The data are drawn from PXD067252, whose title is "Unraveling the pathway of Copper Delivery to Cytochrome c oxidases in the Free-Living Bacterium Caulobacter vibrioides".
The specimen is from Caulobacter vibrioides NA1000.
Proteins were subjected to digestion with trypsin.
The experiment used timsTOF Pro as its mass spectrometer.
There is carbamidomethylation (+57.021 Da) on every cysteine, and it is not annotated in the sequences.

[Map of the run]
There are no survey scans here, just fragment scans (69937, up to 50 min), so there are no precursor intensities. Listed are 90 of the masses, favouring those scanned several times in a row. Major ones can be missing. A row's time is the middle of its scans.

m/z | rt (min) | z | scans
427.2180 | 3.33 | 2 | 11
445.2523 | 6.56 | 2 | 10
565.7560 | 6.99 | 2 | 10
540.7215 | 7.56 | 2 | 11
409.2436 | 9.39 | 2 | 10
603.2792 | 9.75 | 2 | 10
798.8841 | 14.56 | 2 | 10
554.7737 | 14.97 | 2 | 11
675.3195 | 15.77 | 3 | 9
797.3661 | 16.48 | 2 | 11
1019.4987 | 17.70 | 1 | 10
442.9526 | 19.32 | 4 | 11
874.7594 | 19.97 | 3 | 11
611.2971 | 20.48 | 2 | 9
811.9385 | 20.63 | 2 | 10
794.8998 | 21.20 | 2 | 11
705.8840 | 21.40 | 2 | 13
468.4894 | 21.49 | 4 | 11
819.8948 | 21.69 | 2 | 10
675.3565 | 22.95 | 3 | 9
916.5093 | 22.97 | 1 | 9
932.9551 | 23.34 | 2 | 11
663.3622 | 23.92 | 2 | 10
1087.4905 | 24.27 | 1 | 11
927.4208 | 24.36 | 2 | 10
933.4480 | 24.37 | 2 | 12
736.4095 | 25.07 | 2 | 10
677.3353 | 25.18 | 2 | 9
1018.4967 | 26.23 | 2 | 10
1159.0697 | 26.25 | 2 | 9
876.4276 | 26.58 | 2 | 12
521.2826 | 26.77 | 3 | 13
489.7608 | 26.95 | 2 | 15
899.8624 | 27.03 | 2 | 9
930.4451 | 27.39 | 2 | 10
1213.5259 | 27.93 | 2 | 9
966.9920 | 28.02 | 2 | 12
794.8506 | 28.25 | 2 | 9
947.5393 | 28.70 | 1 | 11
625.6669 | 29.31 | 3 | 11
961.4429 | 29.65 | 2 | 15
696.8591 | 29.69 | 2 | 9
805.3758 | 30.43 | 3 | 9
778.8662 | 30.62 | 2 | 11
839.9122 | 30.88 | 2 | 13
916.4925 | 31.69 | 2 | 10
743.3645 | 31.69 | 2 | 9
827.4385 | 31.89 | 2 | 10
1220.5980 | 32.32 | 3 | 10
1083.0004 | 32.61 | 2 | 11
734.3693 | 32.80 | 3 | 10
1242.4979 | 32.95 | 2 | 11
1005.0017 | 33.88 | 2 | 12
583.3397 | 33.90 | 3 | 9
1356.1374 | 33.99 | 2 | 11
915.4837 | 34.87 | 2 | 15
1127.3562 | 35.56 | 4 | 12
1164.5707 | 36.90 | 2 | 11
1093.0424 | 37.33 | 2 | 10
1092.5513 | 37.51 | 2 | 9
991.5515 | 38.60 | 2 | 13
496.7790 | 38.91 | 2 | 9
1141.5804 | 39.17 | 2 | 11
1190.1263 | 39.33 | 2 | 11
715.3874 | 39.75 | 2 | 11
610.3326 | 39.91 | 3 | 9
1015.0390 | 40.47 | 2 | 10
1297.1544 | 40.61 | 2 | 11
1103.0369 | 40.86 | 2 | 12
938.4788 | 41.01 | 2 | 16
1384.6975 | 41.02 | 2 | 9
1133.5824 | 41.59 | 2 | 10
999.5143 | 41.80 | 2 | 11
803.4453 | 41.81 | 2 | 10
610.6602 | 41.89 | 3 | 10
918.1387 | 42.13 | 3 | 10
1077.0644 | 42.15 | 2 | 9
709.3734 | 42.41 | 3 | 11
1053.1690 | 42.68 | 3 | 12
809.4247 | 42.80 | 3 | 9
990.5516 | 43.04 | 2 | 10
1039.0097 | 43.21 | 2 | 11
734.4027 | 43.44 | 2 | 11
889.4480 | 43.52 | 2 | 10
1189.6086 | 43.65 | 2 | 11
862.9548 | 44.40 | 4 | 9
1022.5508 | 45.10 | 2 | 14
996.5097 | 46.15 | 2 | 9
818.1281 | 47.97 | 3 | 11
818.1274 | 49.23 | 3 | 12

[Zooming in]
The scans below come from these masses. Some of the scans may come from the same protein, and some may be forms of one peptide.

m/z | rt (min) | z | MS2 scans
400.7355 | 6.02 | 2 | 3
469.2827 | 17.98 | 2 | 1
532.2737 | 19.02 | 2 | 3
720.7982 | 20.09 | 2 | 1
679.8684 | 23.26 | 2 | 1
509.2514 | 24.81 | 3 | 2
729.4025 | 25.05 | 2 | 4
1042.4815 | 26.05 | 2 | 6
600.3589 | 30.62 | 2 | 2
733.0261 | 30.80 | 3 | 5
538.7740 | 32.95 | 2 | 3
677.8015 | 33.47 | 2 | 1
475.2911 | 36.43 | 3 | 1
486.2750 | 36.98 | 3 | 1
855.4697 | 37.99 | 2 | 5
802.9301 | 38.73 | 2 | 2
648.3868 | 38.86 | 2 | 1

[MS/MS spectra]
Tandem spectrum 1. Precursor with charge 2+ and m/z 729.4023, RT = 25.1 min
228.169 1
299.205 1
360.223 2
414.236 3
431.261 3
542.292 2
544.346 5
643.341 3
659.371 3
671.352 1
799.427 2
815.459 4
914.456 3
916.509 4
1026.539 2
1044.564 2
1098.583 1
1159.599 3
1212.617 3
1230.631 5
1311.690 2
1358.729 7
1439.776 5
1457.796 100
Matched peaks: 228.169 b2; 299.205 b3; 360.223 y3; 414.236 b4; 431.261 y4; 542.292 b5; 544.346 y5; 643.341 b6; 659.371 y6; 671.352 y13-17^2; 799.427 b8; 815.459 y8; 914.456 b9; 916.509 y9; 1044.564 y10; 1098.583 b11; 1159.599 y11; 1212.617 b12; 1230.631 y12; 1311.690 b13; 1358.729 y13; 1457.796 parent
Ranking: {"VKADQTGVDLANVK": "secure"}
Protein: Electron transfer flavoprotein subunit beta (CCNA_00764, A0A0H3C4K0)

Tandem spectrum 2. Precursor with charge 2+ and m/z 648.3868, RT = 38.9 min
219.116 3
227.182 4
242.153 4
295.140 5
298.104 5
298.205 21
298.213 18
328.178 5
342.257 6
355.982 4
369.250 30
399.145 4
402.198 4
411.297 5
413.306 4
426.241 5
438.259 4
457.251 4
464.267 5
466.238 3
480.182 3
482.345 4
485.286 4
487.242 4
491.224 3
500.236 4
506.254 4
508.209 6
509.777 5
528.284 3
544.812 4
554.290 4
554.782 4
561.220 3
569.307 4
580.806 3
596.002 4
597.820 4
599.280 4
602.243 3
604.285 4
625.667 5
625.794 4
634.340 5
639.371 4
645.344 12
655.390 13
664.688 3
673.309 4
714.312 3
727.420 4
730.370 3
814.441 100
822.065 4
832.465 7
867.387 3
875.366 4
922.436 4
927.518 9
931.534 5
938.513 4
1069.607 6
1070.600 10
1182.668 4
Matched peaks: 298.213 b3; 369.250 b4; 464.267 y9^2; 814.441 y8; 927.518 y9; 1069.607 y11; 1182.668 y12
Ranking: {"LIAALPAGISVDR": "probable"}
Protein: Glycosyltransferase family 1 protein (CCNA_03922, A0A0H3J1H3)

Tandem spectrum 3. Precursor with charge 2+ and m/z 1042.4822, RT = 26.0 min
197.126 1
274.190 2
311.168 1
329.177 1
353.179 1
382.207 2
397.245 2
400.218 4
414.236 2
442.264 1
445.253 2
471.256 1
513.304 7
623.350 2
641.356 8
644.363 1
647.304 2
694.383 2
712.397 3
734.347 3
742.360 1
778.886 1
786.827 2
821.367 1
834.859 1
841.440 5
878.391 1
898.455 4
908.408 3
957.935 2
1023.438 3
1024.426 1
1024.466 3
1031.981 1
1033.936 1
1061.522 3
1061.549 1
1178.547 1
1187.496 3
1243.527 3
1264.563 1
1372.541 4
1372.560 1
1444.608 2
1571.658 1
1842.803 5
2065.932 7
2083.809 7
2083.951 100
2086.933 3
Matched peaks: 274.190 y2; 311.168 b4-18; 329.177 b4; 382.207 b5-18; 400.218 b5; 445.253 y4; 513.304 b6; 623.350 b7-18; 641.356 b7; 647.304 y6; 694.383 b8-18; 712.397 b8; 734.347 y7; 821.367 y8; 841.440 b9; 878.391 y17^2; 898.455 b10; 908.408 y9; 1023.438 y10; 1061.522 b11; 1243.527 y12; 1372.560 y13; 1571.658 y15; 1842.803 y18; 2083.951 parent
Ranking: {"VAASALQAEGYDSSSSDGNVR": "secure"}
Protein: Glycosyltransferase family 1 protein (CCNA_03922, A0A0H3J1H3)

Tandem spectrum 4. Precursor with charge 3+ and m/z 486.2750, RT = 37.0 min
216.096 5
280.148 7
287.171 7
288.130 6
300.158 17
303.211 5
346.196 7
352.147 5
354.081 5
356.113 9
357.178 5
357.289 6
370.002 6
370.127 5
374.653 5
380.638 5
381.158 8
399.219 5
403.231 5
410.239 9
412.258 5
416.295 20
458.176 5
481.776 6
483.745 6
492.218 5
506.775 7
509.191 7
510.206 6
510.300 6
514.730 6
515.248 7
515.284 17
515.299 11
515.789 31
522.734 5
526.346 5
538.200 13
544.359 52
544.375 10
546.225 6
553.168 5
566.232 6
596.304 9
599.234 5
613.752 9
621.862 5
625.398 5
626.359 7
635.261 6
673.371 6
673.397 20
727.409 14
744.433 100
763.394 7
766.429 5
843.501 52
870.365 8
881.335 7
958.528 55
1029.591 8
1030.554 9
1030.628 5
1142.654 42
Matched peaks: 216.096 b3; 303.211 y2; 357.178 int(ADVA); 410.239 b5-18; 416.295 y3; 506.775 y9-17^2; 515.284 y9^2; 526.346 y4-18; 544.359 y4; 596.304 b7-18; 673.397 y5; 727.409 y6-17; 744.433 y6; 843.501 y7; 958.528 y8; 1142.654 y10
Ranking: {"SAGVLADVAEQLKR": "secure"}
Protein: Glycosyltransferase family 1 protein (CCNA_03922, A0A0H3J1H3)

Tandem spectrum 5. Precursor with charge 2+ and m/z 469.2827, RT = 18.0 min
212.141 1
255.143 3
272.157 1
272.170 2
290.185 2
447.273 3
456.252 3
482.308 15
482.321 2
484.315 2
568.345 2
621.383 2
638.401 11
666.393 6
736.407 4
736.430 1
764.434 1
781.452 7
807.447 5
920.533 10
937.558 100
Matched peaks: 255.143 y2-17; 272.157 a3; 272.170 y2; 456.252 b4; 482.308 y4; 621.383 y5-17; 638.401 y5; 666.393 b6; 736.407 y6-17; 807.447 y7-17; 937.558 parent
Ranking: {"LADRPLPR": "probable"}
Protein: Glycosyltransferase family 1 protein (CCNA_03922, A0A0H3J1H3)

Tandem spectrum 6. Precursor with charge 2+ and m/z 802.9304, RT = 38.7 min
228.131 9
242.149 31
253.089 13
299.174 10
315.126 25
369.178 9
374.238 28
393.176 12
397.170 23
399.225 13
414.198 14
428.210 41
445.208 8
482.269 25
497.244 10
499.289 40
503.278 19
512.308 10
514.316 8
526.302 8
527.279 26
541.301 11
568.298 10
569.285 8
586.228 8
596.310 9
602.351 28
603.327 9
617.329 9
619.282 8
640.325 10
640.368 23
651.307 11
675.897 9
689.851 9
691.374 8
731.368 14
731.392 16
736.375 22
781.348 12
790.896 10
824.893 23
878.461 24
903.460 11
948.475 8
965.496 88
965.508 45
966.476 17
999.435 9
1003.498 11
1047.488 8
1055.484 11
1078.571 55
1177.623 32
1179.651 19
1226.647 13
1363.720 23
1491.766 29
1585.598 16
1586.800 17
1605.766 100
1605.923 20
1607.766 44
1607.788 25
Matched peaks: 242.149 b2; 299.174 b3; 374.238 y4; 399.225 int(GEVI); 414.198 int(QGEV); 428.210 b4; 499.289 a5; 503.278 y5; 527.279 b5; 602.351 y6; 640.368 b6; 731.392 y7; 878.461 y8; 948.475 y9-17; 965.496 y9; 1003.498 b9; 1078.571 y10; 1177.623 y11; 1363.720 y13; 1491.766 y14
Ranking: {"LQGEVISFEVEGVAK": "secure"}
Protein: Uncharacterized protein (CCNA_01142, A0A0H3C7E6)

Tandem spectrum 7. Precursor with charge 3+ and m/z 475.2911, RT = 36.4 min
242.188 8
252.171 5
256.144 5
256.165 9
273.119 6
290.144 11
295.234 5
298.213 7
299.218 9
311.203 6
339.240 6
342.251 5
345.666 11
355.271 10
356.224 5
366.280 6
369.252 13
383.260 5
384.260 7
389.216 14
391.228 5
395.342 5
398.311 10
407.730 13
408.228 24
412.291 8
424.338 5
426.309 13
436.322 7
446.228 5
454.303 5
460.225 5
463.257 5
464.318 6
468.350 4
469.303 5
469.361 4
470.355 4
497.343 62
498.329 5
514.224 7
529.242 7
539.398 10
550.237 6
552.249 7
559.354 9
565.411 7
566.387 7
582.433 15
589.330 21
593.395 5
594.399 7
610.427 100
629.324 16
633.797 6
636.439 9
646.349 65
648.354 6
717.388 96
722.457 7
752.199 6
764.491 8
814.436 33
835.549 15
Compared with scan 2, the neutral mass is about 128.09 Da heavier. Recurring here: that scan's y8. Shifted by that mass: scan 2's b3 to 426.309 (b4 here), b4 to 497.343 (b5 here).
Matched peaks: 242.188 b2; 256.165 int(IAA); 273.119 y2-17; 290.144 y2; 298.213 int(LIA); 355.271 b3; 369.252 int(LIAA); 389.216 y3; 398.311 a4; 407.730 y8^2; 426.309 b4; 497.343 b5; 559.354 b12-17^2; 582.433 a6; 589.330 y5; 593.395 b6-17; 610.427 b6; 629.324 y6-17; 646.349 y6; 717.388 y7; 814.436 y8; 835.549 b9
Ranking: {"KLIAALPAGISVDR": "secure"}
Protein: Glycosyltransferase family 1 protein (CCNA_03922, A0A0H3J1H3)

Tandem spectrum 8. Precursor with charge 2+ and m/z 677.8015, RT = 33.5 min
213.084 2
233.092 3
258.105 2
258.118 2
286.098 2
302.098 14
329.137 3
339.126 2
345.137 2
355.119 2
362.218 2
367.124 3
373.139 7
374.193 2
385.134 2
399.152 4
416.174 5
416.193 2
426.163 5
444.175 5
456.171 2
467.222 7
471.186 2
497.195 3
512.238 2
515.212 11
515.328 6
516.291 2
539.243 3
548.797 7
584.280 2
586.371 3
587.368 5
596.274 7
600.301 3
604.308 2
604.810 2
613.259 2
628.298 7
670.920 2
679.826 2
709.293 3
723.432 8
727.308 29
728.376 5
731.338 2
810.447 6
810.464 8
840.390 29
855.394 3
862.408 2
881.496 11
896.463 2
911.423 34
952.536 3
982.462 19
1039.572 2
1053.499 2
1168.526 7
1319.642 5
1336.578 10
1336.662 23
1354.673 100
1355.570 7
Matched peaks: 302.098 b3; 355.119 b4-18; 373.139 b4; 416.174 a5; 426.163 b5-18; 444.175 b5; 467.222 y3; 497.195 b6-18; 515.212 b6; 596.274 y4; 600.301 a7; 628.298 b7; 709.293 y5-18; 727.308 y5; 840.390 y6; 911.423 y7; 982.462 y8; 1053.499 y9; 1168.526 y10
Ranking: {"GEDAAAIMEEYR": "secure"}
Protein: Glycosyltransferase family 1 protein (CCNA_03922, A0A0H3J1H3)

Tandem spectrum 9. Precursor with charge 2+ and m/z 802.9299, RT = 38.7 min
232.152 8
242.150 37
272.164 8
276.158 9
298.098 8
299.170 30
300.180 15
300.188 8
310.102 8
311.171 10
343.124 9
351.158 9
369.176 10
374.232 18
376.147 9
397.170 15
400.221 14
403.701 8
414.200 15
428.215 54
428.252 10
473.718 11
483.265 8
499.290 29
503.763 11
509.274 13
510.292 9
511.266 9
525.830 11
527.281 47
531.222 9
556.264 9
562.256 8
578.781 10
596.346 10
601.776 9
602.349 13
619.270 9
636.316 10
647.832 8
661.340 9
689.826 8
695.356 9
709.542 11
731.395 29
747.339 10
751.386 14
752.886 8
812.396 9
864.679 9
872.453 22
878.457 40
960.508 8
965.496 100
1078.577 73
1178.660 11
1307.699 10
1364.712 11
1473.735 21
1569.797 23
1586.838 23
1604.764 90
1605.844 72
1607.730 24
The same precursor as scan 6 and at about the same time. Shared peaks include that scan's b3, b4, b5, y6, y7, y8, y9 and y10.
Matched peaks: 242.150 b2; 299.170 b3; 300.188 y3-17; 400.221 a4; 414.200 int(QGEV); 428.215 b4; 499.290 a5; 509.274 b5-18; 527.281 b5; 602.349 y6; 731.395 y7; 878.457 y8; 965.496 y9; 1078.577 y10; 1473.735 y14-18
Ranking: {"LQGEVISFEVEGVAK": "secure"}
Protein: Uncharacterized protein (CCNA_01142, A0A0H3C7E6)

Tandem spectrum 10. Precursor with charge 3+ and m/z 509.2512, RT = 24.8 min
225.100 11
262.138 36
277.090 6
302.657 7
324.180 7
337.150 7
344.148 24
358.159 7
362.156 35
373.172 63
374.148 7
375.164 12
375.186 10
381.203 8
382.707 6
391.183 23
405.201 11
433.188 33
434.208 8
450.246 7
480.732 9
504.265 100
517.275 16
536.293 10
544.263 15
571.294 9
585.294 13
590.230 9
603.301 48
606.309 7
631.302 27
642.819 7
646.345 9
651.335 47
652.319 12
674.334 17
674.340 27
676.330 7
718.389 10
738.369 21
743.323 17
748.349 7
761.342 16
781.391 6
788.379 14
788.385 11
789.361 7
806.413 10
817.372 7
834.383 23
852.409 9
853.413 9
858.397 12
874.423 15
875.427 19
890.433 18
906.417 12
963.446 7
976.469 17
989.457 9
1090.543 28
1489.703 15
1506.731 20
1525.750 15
Matched peaks: 225.100 b2; 262.138 y2; 344.148 b3-18; 358.159 int(IED); 362.156 b3; 373.172 y3-18; 391.183 y3; 405.201 a4; 433.188 b4; 504.265 y4; 585.294 b6-18; 603.301 b6; 642.819 y12-17^2; 646.345 a7; 651.335 y5; 674.334 b7; 738.369 y6; 788.379 b8; 852.409 y7; 853.413 y7 13C; 858.397 b9-17; 906.417 y8-17; 963.446 y9-17
Ranking: {"SHHALGANSFIEDK": "secure"}
Protein: Large ribosomal subunit protein bL32 (rpmF, B8GW65)
Further peaks fit a co-eluting peptide: ERLHDLEDLNDR [z=3] - 517.275 y4; 536.293 b4; 761.342 y6; 874.423 y7; 989.457 y8

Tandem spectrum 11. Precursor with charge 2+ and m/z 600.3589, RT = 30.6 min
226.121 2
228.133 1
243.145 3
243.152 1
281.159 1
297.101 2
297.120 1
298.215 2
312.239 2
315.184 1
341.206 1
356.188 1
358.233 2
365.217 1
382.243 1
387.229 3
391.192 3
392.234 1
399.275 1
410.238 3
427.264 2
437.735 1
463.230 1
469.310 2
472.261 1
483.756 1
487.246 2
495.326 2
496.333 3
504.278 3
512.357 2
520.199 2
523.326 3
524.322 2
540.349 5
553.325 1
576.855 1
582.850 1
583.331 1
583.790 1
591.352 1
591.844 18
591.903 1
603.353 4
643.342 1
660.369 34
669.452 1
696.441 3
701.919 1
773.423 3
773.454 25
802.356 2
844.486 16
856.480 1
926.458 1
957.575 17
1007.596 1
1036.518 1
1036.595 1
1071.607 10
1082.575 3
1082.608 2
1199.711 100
Matched peaks: 226.121 b2-17; 228.133 int(NL); 243.145 b2; 387.229 y7^2; 391.192 y3; 410.238 b4-17; 427.264 b4; 487.246 y4-17; 504.278 y4; 512.357 a5; 523.326 b5-17; 540.349 b5; 591.352 parent-18^2; 591.844 parent-17^2; 603.353 y5; 643.342 y6-17; 660.369 y6; 696.441 b7; 773.454 y7; 844.486 y8; 957.575 y9; 1007.596 b10-18; 1071.607 y10; 1199.711 parent
Ranking: {"KNLAIGVLSER": "secure"}
Protein: Glycosyltransferase family 1 protein (CCNA_03922, A0A0H3J1H3)

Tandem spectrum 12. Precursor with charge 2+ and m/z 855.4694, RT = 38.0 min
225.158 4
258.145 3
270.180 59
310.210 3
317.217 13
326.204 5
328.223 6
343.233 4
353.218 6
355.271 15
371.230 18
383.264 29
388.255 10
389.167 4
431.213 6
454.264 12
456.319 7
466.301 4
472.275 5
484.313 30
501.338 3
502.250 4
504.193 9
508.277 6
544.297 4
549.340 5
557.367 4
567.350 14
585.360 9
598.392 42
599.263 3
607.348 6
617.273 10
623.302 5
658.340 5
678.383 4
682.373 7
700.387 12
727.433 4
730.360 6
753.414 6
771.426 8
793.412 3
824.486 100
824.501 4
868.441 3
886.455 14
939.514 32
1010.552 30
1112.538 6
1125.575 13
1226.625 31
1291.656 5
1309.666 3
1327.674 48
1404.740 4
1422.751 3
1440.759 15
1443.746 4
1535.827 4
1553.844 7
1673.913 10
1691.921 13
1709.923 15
Matched peaks: 270.180 b3; 310.210 int(LIT-18); 317.217 y3; 328.223 int(LIT); 355.271 a4; 371.230 y4-17; 383.264 b4; 388.255 y4; 389.167 int(TTDA); 431.213 int(ITTD); 456.319 a5; 466.301 b5-18; 484.313 b5; 501.338 y5; 508.277 int(PEPLA); 557.367 a6; 567.350 b6-18; 585.360 b6; 598.392 y6; 607.348 int(PEPLAV); 682.373 b7-18; 700.387 b7; 727.433 y7; 753.414 b8-18; 771.426 b8; 824.486 y8; 868.441 b9-18; 886.455 b9; 939.514 y9; 1010.552 y10; 1112.538 b11; 1125.575 y11; 1226.625 y12; 1309.666 y13-18; 1327.674 y13; 1422.751 y14-18; 1440.759 y14; 1535.827 y15-18; 1553.844 y15; 1709.923 parent
Ranking: {"GVLITTDADPEPLAVAK": "secure"}
Protein: Electron transfer flavoprotein subunit beta (CCNA_00764, A0A0H3C4K0)

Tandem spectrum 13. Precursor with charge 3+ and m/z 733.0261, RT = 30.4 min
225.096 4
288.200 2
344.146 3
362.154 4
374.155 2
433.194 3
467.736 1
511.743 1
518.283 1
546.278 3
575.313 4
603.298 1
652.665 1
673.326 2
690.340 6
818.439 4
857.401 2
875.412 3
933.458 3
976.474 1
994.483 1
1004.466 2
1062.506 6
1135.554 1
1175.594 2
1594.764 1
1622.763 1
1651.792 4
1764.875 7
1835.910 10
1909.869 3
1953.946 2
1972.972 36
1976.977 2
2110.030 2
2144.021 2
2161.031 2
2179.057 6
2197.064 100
Compared with scan 10, the neutral mass is about 671.32 Da heavier. Recurring here: that scan's b2, b3, b4 and b6. Shifted by that mass: scan 10's y2 to 933.458 (y8 here), y3 to 1062.506 (y9 here), y4 to 1175.594 (y10 here).
Matched peaks: 225.096 b2; 288.200 y2; 344.146 b3-18; 362.154 b3; 433.194 b4; 511.743 b10^2; 518.283 a5; 546.278 b5; 575.313 y5; 603.298 b6; 690.340 y6; 818.439 y7; 857.401 b9-18; 875.412 b9; 933.458 y8; 1004.466 b10-18; 1062.506 y9; 1135.554 b11; 1175.594 y10; 1594.764 y14; 1622.763 b15; 1651.792 y15; 1764.875 y16; 1835.910 y17; 1909.869 b18; 1972.972 y18; 2110.030 y19; 2197.064 parent
Ranking: {"SHHALGANSFIEDKDTGELR": "secure"}
Protein: Large ribosomal subunit protein bL32 (rpmF, B8GW65)

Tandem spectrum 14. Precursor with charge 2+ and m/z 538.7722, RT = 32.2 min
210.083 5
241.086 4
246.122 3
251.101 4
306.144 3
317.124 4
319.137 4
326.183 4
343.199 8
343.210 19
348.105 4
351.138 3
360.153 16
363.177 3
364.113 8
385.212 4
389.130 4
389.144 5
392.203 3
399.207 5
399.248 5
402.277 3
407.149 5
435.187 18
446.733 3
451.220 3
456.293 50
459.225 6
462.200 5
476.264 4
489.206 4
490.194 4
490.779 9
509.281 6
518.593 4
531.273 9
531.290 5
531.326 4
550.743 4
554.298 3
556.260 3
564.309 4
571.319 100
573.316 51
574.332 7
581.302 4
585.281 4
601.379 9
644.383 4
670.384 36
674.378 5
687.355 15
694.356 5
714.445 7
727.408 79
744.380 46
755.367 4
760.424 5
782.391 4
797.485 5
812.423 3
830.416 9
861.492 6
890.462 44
Matched peaks: 326.183 y3-17; 343.210 y3; 389.144 b4-18; 407.149 b4; 435.187 int(DYGV); 456.293 y4; 554.298 y5-17; 571.319 y5; 670.384 y6; 727.408 y7; 890.462 y8
Ranking: {"ADYGVDIAPR": "secure"}
Protein: Electron transfer flavoprotein subunit beta (CCNA_00764, A0A0H3C4K0)

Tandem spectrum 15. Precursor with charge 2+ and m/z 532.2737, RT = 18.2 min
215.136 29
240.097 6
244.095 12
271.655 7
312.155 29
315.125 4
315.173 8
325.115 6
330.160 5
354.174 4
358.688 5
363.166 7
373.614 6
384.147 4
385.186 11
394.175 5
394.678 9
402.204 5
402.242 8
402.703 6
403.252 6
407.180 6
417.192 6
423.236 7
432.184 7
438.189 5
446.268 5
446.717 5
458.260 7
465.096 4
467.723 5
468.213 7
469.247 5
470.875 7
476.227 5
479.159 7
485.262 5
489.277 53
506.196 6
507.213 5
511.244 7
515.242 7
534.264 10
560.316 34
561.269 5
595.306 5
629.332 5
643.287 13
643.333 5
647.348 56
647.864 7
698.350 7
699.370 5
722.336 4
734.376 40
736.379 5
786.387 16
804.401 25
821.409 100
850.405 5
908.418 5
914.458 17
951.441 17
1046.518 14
Matched peaks: 215.136 a2; 271.655 y5-18^2; 312.155 b3-18; 315.173 y6-18^2; 330.160 b3; 358.688 y7-18^2; 402.204 y8-18^2; 402.242 y3; 402.703 y8-17^2; 417.192 b4; 489.277 y4; 560.316 y5; 629.332 y6-18; 647.348 y6; 734.376 y7; 821.409 y8
Ranking: {"ELSSSASNIR": "secure"}
Protein: Glycosyltransferase family 1 protein (CCNA_03922, A0A0H3J1H3)

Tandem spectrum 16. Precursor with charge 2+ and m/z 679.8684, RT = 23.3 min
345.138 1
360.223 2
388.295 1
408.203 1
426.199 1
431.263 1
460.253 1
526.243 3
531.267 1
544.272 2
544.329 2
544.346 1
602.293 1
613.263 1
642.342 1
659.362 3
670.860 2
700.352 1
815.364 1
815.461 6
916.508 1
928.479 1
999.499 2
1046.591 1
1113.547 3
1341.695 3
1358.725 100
Compared with scan 1, the neutral mass is about 99.07 Da lighter. Shared peaks include that scan's y3, y4, y5, y6, y8 and y9. Moved by the same mass: that scan's b6 to 544.272 (b5 here), b8 to 700.352 (b7 here), b11 to 999.499 (b10 here), b12 to 1113.547 (b11 here).
Matched peaks: 360.223 y3; 408.203 b8^2; 426.199 b4-17; 431.263 y4; 544.272 b5; 544.346 y5; 642.342 y6-17; 659.362 y6; 670.860 parent-18^2; 700.352 b7; 815.461 y8; 916.508 y9; 928.479 b9; 999.499 b10; 1113.547 b11; 1358.725 parent
Ranking: {"KADQTGVDLANVK": "secure"}
Protein: Electron transfer flavoprotein subunit beta (CCNA_00764, A0A0H3C4K0)

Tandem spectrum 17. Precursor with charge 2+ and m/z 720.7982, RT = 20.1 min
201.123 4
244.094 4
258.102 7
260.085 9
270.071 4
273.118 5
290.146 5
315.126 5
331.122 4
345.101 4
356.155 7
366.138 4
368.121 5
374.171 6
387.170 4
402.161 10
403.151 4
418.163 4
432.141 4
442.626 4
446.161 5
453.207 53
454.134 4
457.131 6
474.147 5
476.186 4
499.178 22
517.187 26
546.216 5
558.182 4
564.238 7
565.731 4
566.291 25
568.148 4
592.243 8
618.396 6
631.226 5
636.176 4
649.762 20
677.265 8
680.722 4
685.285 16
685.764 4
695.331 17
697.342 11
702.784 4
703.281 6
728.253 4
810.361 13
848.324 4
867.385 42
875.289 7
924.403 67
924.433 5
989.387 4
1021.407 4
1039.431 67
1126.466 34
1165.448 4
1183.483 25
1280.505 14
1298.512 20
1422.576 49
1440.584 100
Matched peaks: 244.094 int(ADG); 260.085 int(DGS); 273.118 y2-17; 290.146 y2; 315.126 b4; 331.122 int(ADGS); 345.101 int(DGGD); 402.161 b5; 453.207 y3; 499.178 b6-18; 517.187 b6; 566.291 y4; 592.243 y11^2; 631.226 b8; 649.762 y12^2; 685.285 y13^2; 695.331 y5; 728.253 b9-18; 810.361 y6; 867.385 y7; 875.289 b10; 924.403 y8; 1021.407 y9-18; 1039.431 y9; 1126.466 y10; 1183.483 y11; 1280.505 y12-18; 1298.512 y12; 1440.584 parent
Ranking: {"AADGSDGGDEIYDR": "secure"}
Protein: Glycosyltransferase family 1 protein (CCNA_03922, A0A0H3J1H3)

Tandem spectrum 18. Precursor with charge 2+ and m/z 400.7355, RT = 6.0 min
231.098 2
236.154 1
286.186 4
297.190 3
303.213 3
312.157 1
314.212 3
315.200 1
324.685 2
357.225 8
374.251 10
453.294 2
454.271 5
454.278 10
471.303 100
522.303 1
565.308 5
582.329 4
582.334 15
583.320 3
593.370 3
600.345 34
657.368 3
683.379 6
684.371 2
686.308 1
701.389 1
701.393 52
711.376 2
Matched peaks: 231.098 int(TE); 236.154 y4^2; 286.186 y2-17; 297.190 int(PAK); 303.213 y2; 312.157 b3-18; 357.225 y3-17; 374.251 y3; 453.294 y4-18; 454.278 y4-17; 471.303 y4; 582.334 y5-18; 583.320 y5-17; 600.345 y5; 683.379 y6-18; 684.371 y6-17; 701.393 y6
Ranking: {"VTEPAKR": "secure"}
Protein: Electron transfer flavoprotein subunit beta (CCNA_00764, A0A0H3C4K0)

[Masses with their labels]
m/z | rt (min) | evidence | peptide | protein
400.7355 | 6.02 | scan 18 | VTEPAKR | Electron transfer flavoprotein subunit beta (A0A0H3C4K0)
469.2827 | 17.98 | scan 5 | LADRPLPR | Glycosyltransferase family 1 protein (A0A0H3J1H3)
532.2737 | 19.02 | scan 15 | ELSSSASNIR | Glycosyltransferase family 1 protein (A0A0H3J1H3)
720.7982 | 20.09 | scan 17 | AADGSDGGDEIYDR | Glycosyltransferase family 1 protein (A0A0H3J1H3)
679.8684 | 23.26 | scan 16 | KADQTGVDLANVK | Electron transfer flavoprotein subunit beta (A0A0H3C4K0)
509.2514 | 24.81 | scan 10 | SHHALGANSFIEDK | rpmF
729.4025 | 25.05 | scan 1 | VKADQTGVDLANVK | Electron transfer flavoprotein subunit beta (A0A0H3C4K0)
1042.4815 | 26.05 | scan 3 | VAASALQAEGYDSSSSDGNVR | Glycosyltransferase family 1 protein (A0A0H3J1H3)
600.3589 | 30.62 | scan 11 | KNLAIGVLSER | Glycosyltransferase family 1 protein (A0A0H3J1H3)
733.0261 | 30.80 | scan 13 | SHHALGANSFIEDKDTGELR | rpmF
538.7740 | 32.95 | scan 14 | ADYGVDIAPR | Electron transfer flavoprotein subunit beta (A0A0H3C4K0)
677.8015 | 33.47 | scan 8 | GEDAAAIMEEYR | Glycosyltransferase family 1 protein (A0A0H3J1H3)
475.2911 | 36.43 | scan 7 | KLIAALPAGISVDR | Glycosyltransferase family 1 protein (A0A0H3J1H3)
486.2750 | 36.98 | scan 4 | SAGVLADVAEQLKR | Glycosyltransferase family 1 protein (A0A0H3J1H3)
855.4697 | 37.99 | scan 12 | GVLITTDADPEPLAVAK | Electron transfer flavoprotein subunit beta (A0A0H3C4K0)
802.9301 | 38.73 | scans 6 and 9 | LQGEVISFEVEGVAK | Uncharacterized protein (A0A0H3C7E6)
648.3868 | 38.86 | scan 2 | LIAALPAGISVDR | Glycosyltransferase family 1 protein (A0A0H3J1H3)

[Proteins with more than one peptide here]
- Scans 1, 12, 14, 16 and 18: 5 peptides of Electron transfer flavoprotein subunit beta (CCNA_00764, A0A0H3C4K0). These scans cover residues 19-32, 83-99, 205-214 and 220-226 of its 248 residues.
- Scans 2, 3, 4, 5, 7, 8, 11, 15 and 17: 9 peptides of Glycosyltransferase family 1 protein (CCNA_03922, A0A0H3J1H3). These scans cover residues 9-36, 139-149, 207-216, 218-246, 298-309 and 336-349 of its 353 residues.
- Scans 10 and 13: 2 peptides of Large ribosomal subunit protein bL32 (rpmF, B8GW65). These scans cover residues 18-37 of its 60 residues.